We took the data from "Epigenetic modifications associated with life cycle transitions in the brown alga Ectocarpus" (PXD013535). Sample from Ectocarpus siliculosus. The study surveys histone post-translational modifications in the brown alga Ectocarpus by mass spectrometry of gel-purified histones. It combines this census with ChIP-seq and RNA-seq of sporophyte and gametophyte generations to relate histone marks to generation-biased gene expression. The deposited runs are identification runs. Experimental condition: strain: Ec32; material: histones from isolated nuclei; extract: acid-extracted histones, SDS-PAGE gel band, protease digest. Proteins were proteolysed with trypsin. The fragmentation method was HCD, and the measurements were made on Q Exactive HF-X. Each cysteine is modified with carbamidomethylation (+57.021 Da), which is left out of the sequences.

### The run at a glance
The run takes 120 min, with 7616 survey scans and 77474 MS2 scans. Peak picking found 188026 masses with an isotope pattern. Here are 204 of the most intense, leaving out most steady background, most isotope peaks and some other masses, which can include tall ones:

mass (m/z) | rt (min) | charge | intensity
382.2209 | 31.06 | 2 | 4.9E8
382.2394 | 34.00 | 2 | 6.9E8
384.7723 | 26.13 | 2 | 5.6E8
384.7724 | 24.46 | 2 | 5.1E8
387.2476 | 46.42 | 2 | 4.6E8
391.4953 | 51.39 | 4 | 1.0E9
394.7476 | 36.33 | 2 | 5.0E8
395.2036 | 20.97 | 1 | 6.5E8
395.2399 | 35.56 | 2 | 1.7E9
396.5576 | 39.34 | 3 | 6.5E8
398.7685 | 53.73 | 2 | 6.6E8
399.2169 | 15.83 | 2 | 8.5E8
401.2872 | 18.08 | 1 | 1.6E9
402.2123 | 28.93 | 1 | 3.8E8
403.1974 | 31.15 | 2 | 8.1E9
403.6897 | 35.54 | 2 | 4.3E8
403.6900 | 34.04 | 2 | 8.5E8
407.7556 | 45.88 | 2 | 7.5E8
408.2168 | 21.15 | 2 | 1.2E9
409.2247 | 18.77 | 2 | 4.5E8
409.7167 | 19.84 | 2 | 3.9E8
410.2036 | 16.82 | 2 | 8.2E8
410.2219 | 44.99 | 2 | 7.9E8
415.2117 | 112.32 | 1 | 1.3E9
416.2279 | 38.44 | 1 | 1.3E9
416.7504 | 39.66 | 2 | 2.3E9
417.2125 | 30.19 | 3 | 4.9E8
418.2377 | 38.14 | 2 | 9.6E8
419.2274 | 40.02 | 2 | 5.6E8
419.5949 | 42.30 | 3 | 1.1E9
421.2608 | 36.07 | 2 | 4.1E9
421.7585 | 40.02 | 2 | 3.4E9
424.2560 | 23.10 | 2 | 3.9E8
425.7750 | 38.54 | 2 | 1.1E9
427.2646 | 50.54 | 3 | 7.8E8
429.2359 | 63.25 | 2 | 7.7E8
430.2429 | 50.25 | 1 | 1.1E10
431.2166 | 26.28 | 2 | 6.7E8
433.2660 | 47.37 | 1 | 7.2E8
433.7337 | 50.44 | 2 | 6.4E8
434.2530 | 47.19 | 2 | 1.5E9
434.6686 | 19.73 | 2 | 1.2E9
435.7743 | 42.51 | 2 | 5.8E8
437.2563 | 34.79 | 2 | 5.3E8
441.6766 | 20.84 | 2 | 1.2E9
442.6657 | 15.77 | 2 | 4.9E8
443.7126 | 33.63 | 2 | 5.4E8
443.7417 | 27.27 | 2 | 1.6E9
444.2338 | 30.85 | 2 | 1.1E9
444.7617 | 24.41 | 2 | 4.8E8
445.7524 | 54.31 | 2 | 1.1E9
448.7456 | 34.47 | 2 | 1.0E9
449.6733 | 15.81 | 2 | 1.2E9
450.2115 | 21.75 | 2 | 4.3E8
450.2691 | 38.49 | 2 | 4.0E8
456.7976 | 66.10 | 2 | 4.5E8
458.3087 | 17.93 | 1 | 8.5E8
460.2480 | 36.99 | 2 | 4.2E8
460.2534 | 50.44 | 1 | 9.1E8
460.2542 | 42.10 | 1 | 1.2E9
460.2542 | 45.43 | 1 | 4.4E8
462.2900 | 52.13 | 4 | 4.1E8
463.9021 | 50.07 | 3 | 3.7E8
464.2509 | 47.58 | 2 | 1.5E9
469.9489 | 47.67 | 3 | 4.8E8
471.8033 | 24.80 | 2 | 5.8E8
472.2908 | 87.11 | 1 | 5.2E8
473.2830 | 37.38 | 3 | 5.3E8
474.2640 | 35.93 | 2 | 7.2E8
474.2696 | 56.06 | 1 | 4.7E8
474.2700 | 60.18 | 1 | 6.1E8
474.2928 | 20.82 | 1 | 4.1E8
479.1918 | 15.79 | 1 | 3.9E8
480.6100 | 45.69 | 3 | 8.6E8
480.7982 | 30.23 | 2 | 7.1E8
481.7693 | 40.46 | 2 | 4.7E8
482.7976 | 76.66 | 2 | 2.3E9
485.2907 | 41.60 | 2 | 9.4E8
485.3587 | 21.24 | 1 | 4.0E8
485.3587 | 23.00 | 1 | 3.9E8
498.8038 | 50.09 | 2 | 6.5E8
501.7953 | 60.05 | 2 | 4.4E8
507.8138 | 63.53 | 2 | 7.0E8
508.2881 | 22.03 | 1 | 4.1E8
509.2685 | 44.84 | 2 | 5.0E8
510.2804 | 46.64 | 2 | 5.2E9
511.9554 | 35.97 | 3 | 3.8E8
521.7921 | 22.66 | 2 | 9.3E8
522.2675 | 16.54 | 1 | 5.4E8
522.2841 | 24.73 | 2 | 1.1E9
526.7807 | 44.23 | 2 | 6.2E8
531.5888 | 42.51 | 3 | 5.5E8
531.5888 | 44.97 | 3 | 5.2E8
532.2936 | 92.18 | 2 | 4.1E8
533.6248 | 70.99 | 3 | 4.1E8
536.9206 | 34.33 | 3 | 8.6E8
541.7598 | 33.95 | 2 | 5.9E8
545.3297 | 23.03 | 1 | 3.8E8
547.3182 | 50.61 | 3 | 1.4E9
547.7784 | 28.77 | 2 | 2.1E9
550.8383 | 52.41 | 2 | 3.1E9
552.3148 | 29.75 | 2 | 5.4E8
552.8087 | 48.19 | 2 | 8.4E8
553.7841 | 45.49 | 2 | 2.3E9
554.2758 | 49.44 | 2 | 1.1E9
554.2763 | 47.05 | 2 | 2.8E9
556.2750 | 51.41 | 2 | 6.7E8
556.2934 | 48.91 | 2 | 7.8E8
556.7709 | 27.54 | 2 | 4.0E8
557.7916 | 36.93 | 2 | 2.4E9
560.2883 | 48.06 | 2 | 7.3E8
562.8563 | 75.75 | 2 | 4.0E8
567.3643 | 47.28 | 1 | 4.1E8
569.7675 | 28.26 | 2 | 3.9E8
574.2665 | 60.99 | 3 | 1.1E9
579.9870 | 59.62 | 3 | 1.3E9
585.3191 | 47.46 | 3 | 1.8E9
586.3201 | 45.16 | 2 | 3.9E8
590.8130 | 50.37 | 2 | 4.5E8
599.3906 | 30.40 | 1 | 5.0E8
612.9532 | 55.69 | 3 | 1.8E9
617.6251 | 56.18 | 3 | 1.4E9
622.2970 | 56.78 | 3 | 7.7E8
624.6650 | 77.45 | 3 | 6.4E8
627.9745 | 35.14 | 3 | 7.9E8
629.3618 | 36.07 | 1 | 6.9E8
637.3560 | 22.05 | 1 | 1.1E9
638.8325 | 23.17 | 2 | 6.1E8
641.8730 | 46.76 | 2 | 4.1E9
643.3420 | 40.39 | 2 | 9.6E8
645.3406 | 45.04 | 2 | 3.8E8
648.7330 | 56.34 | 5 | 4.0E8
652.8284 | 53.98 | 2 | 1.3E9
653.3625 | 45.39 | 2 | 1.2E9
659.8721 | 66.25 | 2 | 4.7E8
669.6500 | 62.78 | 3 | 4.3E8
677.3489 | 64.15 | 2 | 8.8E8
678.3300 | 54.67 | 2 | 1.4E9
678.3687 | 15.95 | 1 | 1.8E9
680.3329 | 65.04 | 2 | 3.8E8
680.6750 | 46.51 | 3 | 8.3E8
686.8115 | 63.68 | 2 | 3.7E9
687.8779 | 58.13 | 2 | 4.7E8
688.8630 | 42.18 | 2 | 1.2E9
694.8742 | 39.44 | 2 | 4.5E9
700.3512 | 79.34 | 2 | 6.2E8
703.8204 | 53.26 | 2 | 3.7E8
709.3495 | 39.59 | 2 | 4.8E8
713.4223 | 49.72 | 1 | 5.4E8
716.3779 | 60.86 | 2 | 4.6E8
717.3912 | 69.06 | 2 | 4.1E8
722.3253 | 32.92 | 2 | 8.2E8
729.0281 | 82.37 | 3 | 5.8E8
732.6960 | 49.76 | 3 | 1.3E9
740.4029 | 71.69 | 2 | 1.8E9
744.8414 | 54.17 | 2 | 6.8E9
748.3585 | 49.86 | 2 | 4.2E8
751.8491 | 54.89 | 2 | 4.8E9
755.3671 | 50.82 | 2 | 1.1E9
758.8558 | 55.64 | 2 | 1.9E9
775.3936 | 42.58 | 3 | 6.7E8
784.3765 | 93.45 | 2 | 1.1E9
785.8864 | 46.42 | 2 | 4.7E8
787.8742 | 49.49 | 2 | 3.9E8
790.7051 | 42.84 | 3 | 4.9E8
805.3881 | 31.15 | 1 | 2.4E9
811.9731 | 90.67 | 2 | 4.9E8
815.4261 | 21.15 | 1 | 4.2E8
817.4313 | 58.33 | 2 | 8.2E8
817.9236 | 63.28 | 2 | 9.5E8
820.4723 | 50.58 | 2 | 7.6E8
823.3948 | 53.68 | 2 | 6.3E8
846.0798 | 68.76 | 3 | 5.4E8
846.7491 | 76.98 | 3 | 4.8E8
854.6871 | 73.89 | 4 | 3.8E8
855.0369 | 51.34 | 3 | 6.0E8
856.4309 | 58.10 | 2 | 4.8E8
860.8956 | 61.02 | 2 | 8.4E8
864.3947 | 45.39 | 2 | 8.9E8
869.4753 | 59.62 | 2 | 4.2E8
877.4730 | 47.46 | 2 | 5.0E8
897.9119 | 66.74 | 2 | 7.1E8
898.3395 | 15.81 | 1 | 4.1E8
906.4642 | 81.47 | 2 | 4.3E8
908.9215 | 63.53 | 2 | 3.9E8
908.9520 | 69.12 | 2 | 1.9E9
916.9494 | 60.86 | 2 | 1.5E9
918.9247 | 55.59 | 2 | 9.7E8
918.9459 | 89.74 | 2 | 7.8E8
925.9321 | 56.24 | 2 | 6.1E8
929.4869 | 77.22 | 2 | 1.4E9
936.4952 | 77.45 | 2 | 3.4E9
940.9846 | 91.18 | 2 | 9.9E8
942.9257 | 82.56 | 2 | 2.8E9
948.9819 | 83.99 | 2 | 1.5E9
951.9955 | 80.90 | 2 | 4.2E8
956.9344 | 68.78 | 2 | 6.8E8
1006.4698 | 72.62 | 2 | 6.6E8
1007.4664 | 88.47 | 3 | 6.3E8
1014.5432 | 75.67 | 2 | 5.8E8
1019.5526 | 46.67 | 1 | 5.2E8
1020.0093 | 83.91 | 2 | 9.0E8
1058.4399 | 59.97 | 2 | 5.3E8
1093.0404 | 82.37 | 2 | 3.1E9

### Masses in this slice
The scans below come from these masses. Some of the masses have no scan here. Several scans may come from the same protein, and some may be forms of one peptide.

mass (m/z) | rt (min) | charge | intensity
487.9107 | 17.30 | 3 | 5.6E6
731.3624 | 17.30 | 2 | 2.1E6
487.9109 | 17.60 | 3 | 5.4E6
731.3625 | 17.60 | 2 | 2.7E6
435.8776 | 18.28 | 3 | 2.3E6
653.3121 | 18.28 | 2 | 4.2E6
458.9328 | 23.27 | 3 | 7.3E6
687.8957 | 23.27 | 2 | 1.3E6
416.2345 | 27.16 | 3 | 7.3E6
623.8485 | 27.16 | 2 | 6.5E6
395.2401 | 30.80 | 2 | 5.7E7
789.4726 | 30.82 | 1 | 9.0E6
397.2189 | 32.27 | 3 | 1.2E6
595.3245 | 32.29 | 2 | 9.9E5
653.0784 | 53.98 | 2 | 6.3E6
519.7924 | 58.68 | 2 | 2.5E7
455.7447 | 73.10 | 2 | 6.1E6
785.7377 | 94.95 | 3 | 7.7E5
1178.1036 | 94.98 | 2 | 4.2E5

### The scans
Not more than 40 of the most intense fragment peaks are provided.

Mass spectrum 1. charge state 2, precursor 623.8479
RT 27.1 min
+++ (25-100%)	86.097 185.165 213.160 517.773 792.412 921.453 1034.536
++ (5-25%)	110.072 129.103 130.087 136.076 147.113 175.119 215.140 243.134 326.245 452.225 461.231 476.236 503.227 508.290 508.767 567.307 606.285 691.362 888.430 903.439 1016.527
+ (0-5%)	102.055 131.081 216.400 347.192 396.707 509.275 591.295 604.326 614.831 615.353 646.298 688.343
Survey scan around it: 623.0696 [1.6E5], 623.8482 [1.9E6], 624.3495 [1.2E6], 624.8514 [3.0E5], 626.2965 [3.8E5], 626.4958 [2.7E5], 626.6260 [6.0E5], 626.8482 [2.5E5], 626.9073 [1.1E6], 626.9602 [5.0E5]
Best hit: LVLETSKEAEK (99%)
Source protein: PDZ domain-containing protein (Esi_0082_0088, D8LTE7)
Identified fragments:
86.10 Imm-L/I
102.06 Imm-E
129.10 y1-18
130.09 y1-17
147.11 y1
185.17 a2
213.16 b2
215.14 int LE-28
243.13 int LE
326.25 b3
347.19 y3
396.71 y7^2+
452.23 y8-18^2+
461.23 y8^2+
476.24 y4
508.77 y9-18^2+
517.77 y9^2+
567.31 y10^2+
604.33 y5
691.36 y6
792.41 y7
903.44 y8-18
921.45 y8
1016.53 y9-18
1034.54 y9

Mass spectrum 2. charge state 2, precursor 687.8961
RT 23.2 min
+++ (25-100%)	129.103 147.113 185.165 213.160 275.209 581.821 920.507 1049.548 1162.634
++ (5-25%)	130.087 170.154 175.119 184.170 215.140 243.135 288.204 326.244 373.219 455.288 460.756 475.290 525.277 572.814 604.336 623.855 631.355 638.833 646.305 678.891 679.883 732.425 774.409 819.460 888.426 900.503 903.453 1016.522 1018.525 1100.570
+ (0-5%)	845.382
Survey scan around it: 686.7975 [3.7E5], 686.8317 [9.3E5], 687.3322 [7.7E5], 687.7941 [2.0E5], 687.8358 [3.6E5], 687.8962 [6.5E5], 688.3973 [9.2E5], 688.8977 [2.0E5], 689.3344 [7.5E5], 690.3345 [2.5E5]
Relative to scan 1, this peptide measures about 128.10 Da heavier. Recurring here: scan 1's b2, b3 and y1. Shifted by that mass: scan 1's y3 to 475.29 (y4 here), y4 to 604.34 (y5 here), y5 to 732.43 (y6 here), y6 to 819.46 (y7 here), y7 to 920.51 (y8 here).
Best hit: LVLETSKEAEKK (99%)
Source protein: PDZ domain-containing protein (Esi_0082_0088, D8LTE7)
Identified fragments:
129.10 y1-18
130.09 y1-17
147.11 y1
185.17 a2
213.16 b2
215.14 int LE-28
243.14 int LE
275.21 y2
326.24 b3
455.29 b4
460.76 y8^2+
475.29 y4
525.28 y9^2+
572.81 y10-18^2+
581.82 y10^2+
604.34 y5
631.36 y11^2+
678.89 precursor-18^2+
732.43 y6
819.46 y7
900.50 b8
920.51 y8
1049.55 y9
1162.63 y10

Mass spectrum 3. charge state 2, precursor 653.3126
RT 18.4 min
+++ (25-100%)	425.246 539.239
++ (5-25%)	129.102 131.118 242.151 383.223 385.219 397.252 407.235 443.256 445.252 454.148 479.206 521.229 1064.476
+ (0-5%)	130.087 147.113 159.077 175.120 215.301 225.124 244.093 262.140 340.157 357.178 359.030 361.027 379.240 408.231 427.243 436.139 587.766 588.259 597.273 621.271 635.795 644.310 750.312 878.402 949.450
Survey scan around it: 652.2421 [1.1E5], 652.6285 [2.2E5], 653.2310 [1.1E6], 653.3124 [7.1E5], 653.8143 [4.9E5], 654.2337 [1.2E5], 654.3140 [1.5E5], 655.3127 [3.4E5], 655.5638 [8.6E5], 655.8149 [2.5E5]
Best hit: LQDAKETEEDK (99%)
Source protein: PDZ domain-containing protein (Esi_0082_0088, D8LTE7)
Identified fragments:
129.10 y1-18
130.09 y1-17
147.11 y1
225.12 b2-17
242.15 b2
262.14 y2
357.18 b3
587.77 y10-18^2+
588.26 y10-17^2+
621.27 y5
644.31 precursor-18^2+
750.31 y6
949.45 y8
1064.48 y9

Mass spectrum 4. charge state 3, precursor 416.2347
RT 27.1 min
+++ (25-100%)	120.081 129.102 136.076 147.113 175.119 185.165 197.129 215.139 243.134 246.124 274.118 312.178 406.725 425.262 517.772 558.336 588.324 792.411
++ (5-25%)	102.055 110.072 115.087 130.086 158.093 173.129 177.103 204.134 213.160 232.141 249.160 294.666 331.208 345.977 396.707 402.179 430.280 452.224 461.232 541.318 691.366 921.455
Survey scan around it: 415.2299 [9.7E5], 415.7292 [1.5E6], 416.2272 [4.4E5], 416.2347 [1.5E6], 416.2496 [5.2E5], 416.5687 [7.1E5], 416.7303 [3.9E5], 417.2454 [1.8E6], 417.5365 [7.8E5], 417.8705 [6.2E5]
Same neutral mass as scan 1, in a different charge state and at about the same time. Recurring here: scan 1's b2, y1, y6, y7, y7^2+, y8, y8^2+ and y9^2+.
Best hit: LVLETSKEAEK (99%)
Source protein: PDZ domain-containing protein (Esi_0082_0088, D8LTE7)
Identified fragments:
102.06 Imm-E
129.10 y1-18
130.09 y1-17
147.11 y1
185.17 a2
213.16 b2
396.71 y7^2+
452.22 y8-18^2+
461.23 y8^2+
517.77 y9^2+
691.37 y6
792.41 y7
921.46 y8

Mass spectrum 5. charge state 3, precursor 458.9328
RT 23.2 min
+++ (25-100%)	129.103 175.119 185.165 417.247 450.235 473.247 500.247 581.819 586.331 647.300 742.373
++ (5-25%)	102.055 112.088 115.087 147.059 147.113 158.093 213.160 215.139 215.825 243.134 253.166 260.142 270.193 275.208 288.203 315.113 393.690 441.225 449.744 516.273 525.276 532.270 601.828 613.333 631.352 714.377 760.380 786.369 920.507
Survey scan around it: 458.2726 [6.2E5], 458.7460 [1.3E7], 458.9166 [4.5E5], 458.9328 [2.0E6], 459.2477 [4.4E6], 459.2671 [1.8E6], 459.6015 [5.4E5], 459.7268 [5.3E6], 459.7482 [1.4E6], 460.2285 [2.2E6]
Same neutral mass as scan 2, in a different charge state and at about the same time. Shared peaks include that scan's b2, y1, y2, y8, y9^2+, y10^2+ and y11^2+.
Best hit: LVLETSKEAEKK (99%)
Source protein: PDZ domain-containing protein (Esi_0082_0088, D8LTE7)
Identified fragments:
102.06 Imm-E
129.10 y1-18
147.11 y1
185.17 a2
213.16 b2
275.21 y2
516.27 y9-18^2+
525.28 y9^2+
581.82 y10^2+
631.35 y11^2+
920.51 y8

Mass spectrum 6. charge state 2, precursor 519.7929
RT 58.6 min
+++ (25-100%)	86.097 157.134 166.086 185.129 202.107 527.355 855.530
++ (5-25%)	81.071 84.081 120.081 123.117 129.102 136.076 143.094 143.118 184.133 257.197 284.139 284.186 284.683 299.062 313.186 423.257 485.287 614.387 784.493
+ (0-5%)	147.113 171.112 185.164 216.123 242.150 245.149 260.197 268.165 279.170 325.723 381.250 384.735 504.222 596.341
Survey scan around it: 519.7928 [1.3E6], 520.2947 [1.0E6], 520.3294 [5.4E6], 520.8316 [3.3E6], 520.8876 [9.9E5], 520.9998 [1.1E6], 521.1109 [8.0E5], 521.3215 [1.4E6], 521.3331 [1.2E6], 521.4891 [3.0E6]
Best hit: KKPWYGLF (90%)
Source protein: PDZ domain-containing protein (Esi_0082_0088, D8LTE7)
Identified fragments:
84.08 Imm-K-17
86.10 Imm-L/I
120.08 Imm-F
136.08 Imm-Y
166.09 y1
257.20 b2
279.17 y2
504.22 int PWYG
Probably mixed in: AIAGISPGLIK [z=2] - y1 147.11, b2 185.13, y2 260.20, b4 313.19, y5 527.36, y6 614.39, y8 784.49, y9 855.53

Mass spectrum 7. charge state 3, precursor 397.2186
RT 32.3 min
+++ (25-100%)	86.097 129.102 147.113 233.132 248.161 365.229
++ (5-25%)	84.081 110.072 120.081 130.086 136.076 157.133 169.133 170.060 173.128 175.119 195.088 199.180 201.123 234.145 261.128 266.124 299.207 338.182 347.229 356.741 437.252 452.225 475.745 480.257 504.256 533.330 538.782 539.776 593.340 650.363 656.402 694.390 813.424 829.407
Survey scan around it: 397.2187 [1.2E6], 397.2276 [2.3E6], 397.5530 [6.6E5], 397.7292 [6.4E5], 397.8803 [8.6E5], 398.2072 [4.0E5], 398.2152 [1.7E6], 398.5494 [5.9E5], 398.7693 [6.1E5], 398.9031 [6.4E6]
Best hit: LLRELSDDTK (90%)
Source protein: PDZ domain-containing protein (Esi_0082_0088, D8LTE7)
Identified fragments:
84.08 Imm-K-17
86.10 Imm-L/I
129.10 y1-18
130.09 y1-17
147.11 y1
199.18 a2
248.16 y2
538.78 y9^2+

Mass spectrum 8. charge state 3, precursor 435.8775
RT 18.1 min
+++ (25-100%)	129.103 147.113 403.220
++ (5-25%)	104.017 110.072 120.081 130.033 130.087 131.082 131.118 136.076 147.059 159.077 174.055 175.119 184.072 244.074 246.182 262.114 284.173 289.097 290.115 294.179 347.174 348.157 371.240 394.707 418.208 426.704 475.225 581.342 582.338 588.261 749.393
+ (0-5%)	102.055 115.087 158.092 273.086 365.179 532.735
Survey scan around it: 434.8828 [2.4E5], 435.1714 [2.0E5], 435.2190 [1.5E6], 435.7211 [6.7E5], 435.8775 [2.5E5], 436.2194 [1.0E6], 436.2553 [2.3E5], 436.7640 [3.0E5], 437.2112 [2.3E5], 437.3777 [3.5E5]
Best hit: LQDAKETEEDK (90%)
Source protein: PDZ domain-containing protein (Esi_0082_0088, D8LTE7)
Identified fragments:
102.06 Imm-E
129.10 y1-18
130.09 y1-17
147.11 y1
475.23 y8^2+
532.74 y9^2+
588.26 y10-17^2+

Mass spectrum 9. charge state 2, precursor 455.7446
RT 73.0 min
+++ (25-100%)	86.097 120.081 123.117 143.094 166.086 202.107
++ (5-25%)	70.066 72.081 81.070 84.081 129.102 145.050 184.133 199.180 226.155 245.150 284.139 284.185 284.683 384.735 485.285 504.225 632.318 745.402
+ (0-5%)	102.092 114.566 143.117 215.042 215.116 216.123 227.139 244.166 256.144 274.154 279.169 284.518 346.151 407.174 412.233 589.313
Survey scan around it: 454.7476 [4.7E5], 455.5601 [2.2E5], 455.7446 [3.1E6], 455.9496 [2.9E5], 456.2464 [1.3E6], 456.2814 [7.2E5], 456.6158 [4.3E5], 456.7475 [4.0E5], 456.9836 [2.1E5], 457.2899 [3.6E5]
Best hit: KPWYGLF (95%)
Source protein: PDZ domain-containing protein (Esi_0082_0088, D8LTE7)
Identified fragments:
70.07 Imm-P
84.08 Imm-K-17
86.10 Imm-L/I
120.08 Imm-F
166.09 y1
226.16 b2
256.14 int PW-28
279.17 y2
284.14 int PW
407.17 int WYG
412.23 b3
504.23 int PWYG
632.32 b5
745.40 b6

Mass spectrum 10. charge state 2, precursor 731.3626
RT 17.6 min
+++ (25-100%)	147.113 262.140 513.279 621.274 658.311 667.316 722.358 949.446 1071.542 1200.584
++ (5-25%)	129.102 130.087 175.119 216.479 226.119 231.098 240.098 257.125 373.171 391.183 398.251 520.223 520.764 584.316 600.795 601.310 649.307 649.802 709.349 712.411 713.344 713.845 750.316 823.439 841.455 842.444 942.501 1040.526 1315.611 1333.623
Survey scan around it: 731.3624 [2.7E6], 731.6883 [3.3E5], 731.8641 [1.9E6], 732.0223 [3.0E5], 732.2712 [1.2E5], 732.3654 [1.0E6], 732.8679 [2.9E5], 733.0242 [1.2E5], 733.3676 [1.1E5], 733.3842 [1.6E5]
Relative to scan 3, the neutral mass is about 156.10 Da heavier. Recurring here: that scan's y1, y2, y5, y6 and y8. Shifted by that mass: scan 3's b2 to 398.25 (b3 here), b3 to 513.28 (b4 here).
Best hit: RLQDAKETEEDK (99%)
Source protein: PDZ domain-containing protein (Esi_0082_0088, D8LTE7)
Identified fragments:
129.10 y1-18
130.09 y1-17
147.11 y1
231.10 int ET
262.14 y2
373.17 y3-18
391.18 y3
398.25 b3
513.28 b4
520.22 y4
584.32 b5
600.80 b10^2+
621.27 y5
649.31 b11-18^2+
649.80 b11-17^2+
658.31 b11^2+
712.41 b6
722.36 precursor-18^2+
750.32 y6
823.44 b7-18
841.46 b7
942.50 b8
949.45 y8
1071.54 b9
1200.58 b10
1315.61 b11

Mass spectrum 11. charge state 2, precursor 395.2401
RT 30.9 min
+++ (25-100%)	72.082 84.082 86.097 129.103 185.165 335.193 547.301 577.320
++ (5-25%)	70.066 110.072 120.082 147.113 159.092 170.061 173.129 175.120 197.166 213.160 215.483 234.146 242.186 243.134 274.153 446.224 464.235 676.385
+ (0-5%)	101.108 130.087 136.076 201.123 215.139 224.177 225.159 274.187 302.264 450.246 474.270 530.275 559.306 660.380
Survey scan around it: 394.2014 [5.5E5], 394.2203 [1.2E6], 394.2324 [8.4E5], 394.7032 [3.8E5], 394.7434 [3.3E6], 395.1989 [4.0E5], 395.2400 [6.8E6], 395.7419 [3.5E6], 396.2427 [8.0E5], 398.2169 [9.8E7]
Compared with scan 1, the neutral mass is about 457.22 Da lighter. Recurring here: scan 1's b2 and y1. Shifted by that mass: scan 1's y6 to 234.15 (y2 here), y7 to 335.19 (y3 here), y8 to 464.24 (y4 here), y9 to 577.32 (y5 here).
Best hit: LVLETSK (98%)
Source protein: PDZ domain-containing protein (Esi_0082_0088, D8LTE7)
Identified fragments:
72.08 Imm-V
84.08 Imm-K-17
86.10 Imm-L/I
101.11 Imm-K
129.10 y1-18
130.09 y1-17
147.11 y1
185.17 a2
213.16 b2
215.14 int LE-28
234.15 y2
243.13 int LE
335.19 y3
446.22 y4-18
464.24 y4
559.31 y5-18
577.32 y5
676.39 y6

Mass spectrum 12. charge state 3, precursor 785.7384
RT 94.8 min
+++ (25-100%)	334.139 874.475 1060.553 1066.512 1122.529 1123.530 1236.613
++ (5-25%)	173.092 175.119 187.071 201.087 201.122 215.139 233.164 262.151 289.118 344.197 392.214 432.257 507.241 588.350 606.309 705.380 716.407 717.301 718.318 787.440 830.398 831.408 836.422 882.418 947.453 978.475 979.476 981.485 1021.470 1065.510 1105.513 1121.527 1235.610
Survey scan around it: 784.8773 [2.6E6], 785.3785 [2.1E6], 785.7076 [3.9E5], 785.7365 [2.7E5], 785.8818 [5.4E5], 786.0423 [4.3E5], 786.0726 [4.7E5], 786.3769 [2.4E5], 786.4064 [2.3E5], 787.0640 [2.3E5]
Best hit: ITFVSATFGEEIWSAQGVGLSR (90%)
Source protein: PDZ domain-containing protein (Esi_0082_0088, D8LTE7)
Identified fragments:
175.12 y1
215.14 b2
262.15 y2
334.14 int FGE
344.20 b3-18
432.26 y4
588.35 y6
716.41 y7
787.44 y8
874.48 y9
1060.55 y10

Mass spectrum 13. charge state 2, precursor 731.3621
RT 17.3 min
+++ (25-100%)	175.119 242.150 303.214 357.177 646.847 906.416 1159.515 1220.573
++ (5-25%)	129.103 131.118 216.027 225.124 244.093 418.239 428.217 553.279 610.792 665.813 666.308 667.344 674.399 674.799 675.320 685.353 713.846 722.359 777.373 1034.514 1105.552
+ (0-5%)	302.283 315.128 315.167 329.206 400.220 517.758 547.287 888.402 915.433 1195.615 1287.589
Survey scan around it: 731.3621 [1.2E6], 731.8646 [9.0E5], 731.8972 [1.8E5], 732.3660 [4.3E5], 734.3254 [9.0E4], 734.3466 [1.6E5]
Against scan 8, the neutral mass is about 156.10 Da heavier. Moved by the same mass, divided by the ion's charge: scan 8's y1 to 303.21 (y2 here), y8^2+ to 553.28 (y9^2+ here), y9^2+ to 610.79 (y10^2+ here).
Best hit: LQDAKETEEDKR (99%)
Source protein: PDZ domain-containing protein (Esi_0082_0088, D8LTE7)
Identified fragments:
175.12 y1
225.12 b2-17
242.15 b2
244.09 int QD
303.21 y2
315.13 int QDA
315.17 int DAK
357.18 b3
400.22 a4
418.24 y3
428.22 b4
517.76 y8^2+
547.29 y4
553.28 y9^2+
610.79 y10^2+
665.81 y11-18^2+
666.31 y11-17^2+
667.34 b6-18
685.35 b6
722.36 precursor-18^2+
777.37 y6
888.40 y7-18
906.42 y7
915.43 b8
1034.51 y8
1105.55 y9
1159.52 b10
1220.57 y10

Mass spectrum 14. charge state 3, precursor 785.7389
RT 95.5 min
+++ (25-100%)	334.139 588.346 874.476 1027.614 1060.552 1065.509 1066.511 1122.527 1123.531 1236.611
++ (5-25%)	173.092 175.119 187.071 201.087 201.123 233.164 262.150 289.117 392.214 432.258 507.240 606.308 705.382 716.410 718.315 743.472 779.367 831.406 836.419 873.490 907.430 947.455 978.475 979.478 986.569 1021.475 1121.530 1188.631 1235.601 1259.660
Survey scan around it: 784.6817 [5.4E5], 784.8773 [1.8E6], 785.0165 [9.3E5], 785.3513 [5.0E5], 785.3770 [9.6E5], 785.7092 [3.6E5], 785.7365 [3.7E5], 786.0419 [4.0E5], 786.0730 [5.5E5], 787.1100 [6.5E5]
The same precursor as scan 12. Shared peaks include scan 12's y1, y2, y4, y6, y7, y9 and y10.
Best hit: ITFVSATFGEEIWSAQGVGLSR (90%)
Source protein: PDZ domain-containing protein (Esi_0082_0088, D8LTE7)
Identified fragments:
175.12 y1
262.15 y2
432.26 y4
588.35 y6
716.41 y7
874.48 y9
1060.55 y10

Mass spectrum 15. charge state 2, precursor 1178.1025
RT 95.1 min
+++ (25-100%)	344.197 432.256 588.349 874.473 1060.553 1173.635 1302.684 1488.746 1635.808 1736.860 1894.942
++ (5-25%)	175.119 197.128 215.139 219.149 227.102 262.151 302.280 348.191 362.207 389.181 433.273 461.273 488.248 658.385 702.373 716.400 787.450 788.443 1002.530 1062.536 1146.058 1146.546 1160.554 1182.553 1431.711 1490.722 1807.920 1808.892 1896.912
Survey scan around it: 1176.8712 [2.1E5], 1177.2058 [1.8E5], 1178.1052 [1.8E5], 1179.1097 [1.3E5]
Same neutral mass as scan 12, at another charge and at about the same time. Recurring here: that scan's y1, y2, y4, y6, y7, y8, y9 and y10.
Best hit: ITFVSATFGEEIWSAQGVGLSR (99%)
Source protein: PDZ domain-containing protein (Esi_0082_0088, D8LTE7)
Identified fragments:
175.12 y1
197.13 b2-18
215.14 b2
262.15 y2
344.20 b3-18
348.19 int TFV
362.21 b3
432.26 y4
461.27 b4
588.35 y6
702.37 b7-18
716.40 y7
787.45 y8
874.47 y9
1060.55 y10
1062.54 y20-17^2+
1173.64 y11
1182.55 b11
1302.68 y12
1431.71 y13
1488.75 y14
1635.81 y15
1736.86 y16
1807.92 y17
1894.94 y18

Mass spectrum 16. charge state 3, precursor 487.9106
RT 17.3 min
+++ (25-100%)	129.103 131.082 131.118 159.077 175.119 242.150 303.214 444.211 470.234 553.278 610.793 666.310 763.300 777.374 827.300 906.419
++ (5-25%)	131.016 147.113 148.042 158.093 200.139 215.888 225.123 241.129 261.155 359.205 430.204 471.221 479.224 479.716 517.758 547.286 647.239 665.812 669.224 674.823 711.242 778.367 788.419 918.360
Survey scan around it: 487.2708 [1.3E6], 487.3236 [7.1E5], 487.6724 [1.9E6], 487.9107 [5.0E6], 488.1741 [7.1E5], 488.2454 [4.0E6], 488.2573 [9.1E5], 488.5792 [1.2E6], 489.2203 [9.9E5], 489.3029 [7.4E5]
The same neutral mass as scan 13, in a different charge state and at about the same time. Shared peaks include that scan's y1, y2, y4, y6, y7, y8^2+, y9^2+ and y10^2+.
Best hit: LQDAKETEEDKR (99%)
Source protein: PDZ domain-containing protein (Esi_0082_0088, D8LTE7)
Identified fragments:
158.09 y1-17
175.12 y1
200.14 int AK
225.12 b2-17
242.15 b2
303.21 y2
444.21 int DAKE
517.76 y8^2+
547.29 y4
553.28 y9^2+
610.79 y10^2+
665.81 y11-18^2+
666.31 y11-17^2+
674.82 y11^2+
777.37 y6
906.42 y7

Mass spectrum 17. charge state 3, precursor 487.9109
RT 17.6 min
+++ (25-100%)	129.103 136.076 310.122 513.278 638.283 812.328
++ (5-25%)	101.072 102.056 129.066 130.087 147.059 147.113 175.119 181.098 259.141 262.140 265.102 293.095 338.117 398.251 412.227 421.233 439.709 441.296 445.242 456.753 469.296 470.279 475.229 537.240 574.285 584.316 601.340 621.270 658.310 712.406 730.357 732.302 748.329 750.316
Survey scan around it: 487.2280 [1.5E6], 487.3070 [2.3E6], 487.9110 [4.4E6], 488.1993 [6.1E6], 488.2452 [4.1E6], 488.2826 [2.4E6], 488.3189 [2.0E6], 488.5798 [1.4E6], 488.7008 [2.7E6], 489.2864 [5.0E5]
The same neutral mass as scan 10, in a different charge state and at about the same time. Recurring here: that scan's b4, b5, b6, b11^2+, y1, y2, y5 and y6.
Best hit: RLQDAKETEEDK (99%)
Source protein: PDZ domain-containing protein (Esi_0082_0088, D8LTE7)
Identified fragments:
101.07 Imm-Q
102.06 Imm-E
129.10 y1-18
130.09 y1-17
147.11 y1
262.14 y2
398.25 b3
412.23 b7-18^2+
421.23 b7^2+
439.71 y7^2+
475.23 y8^2+
513.28 b4
584.32 b5
621.27 y5
658.31 b11^2+
712.41 b6
732.30 y6-18
750.32 y6

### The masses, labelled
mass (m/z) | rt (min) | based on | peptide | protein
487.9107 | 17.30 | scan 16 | LQDAKETEEDKR | PDZ domain-containing protein (D8LTE7)
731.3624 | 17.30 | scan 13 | LQDAKETEEDKR | PDZ domain-containing protein (D8LTE7)
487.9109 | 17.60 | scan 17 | RLQDAKETEEDK | PDZ domain-containing protein (D8LTE7)
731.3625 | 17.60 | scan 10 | RLQDAKETEEDK | PDZ domain-containing protein (D8LTE7)
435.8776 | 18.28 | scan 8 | LQDAKETEEDK | PDZ domain-containing protein (D8LTE7)
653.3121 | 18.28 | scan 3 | LQDAKETEEDK | PDZ domain-containing protein (D8LTE7)
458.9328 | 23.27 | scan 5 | LVLETSKEAEKK | PDZ domain-containing protein (D8LTE7)
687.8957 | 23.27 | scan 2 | LVLETSKEAEKK | PDZ domain-containing protein (D8LTE7)
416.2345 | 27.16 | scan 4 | LVLETSKEAEK | PDZ domain-containing protein (D8LTE7)
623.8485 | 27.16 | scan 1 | LVLETSKEAEK | PDZ domain-containing protein (D8LTE7)
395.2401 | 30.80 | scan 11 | LVLETSK | PDZ domain-containing protein (D8LTE7)
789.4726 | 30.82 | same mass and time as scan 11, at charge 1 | LVLETSK | PDZ domain-containing protein (D8LTE7)
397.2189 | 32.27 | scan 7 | LLRELSDDTK | PDZ domain-containing protein (D8LTE7)
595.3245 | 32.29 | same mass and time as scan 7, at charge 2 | LLRELSDDTK | PDZ domain-containing protein (D8LTE7)
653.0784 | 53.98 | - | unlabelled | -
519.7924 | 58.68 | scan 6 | KKPWYGLF | PDZ domain-containing protein (D8LTE7)
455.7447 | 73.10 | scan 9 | KPWYGLF | PDZ domain-containing protein (D8LTE7)
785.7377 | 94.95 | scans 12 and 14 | ITFVSATFGEEIWSAQGVGLSR | PDZ domain-containing protein (D8LTE7)
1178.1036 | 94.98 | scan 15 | ITFVSATFGEEIWSAQGVGLSR | PDZ domain-containing protein (D8LTE7)

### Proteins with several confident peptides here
- Scans 1, 2, 3, 4, 5, 6, 7, 8, 9, 10, 11, 12, 13, 14, 15, 16 and 17: 10 peptides of PDZ domain-containing protein (Esi_0082_0088, D8LTE7). These scans cover residues 126-147, 162-173, 183-195, 198-207 and 211-218 of its 218 residues.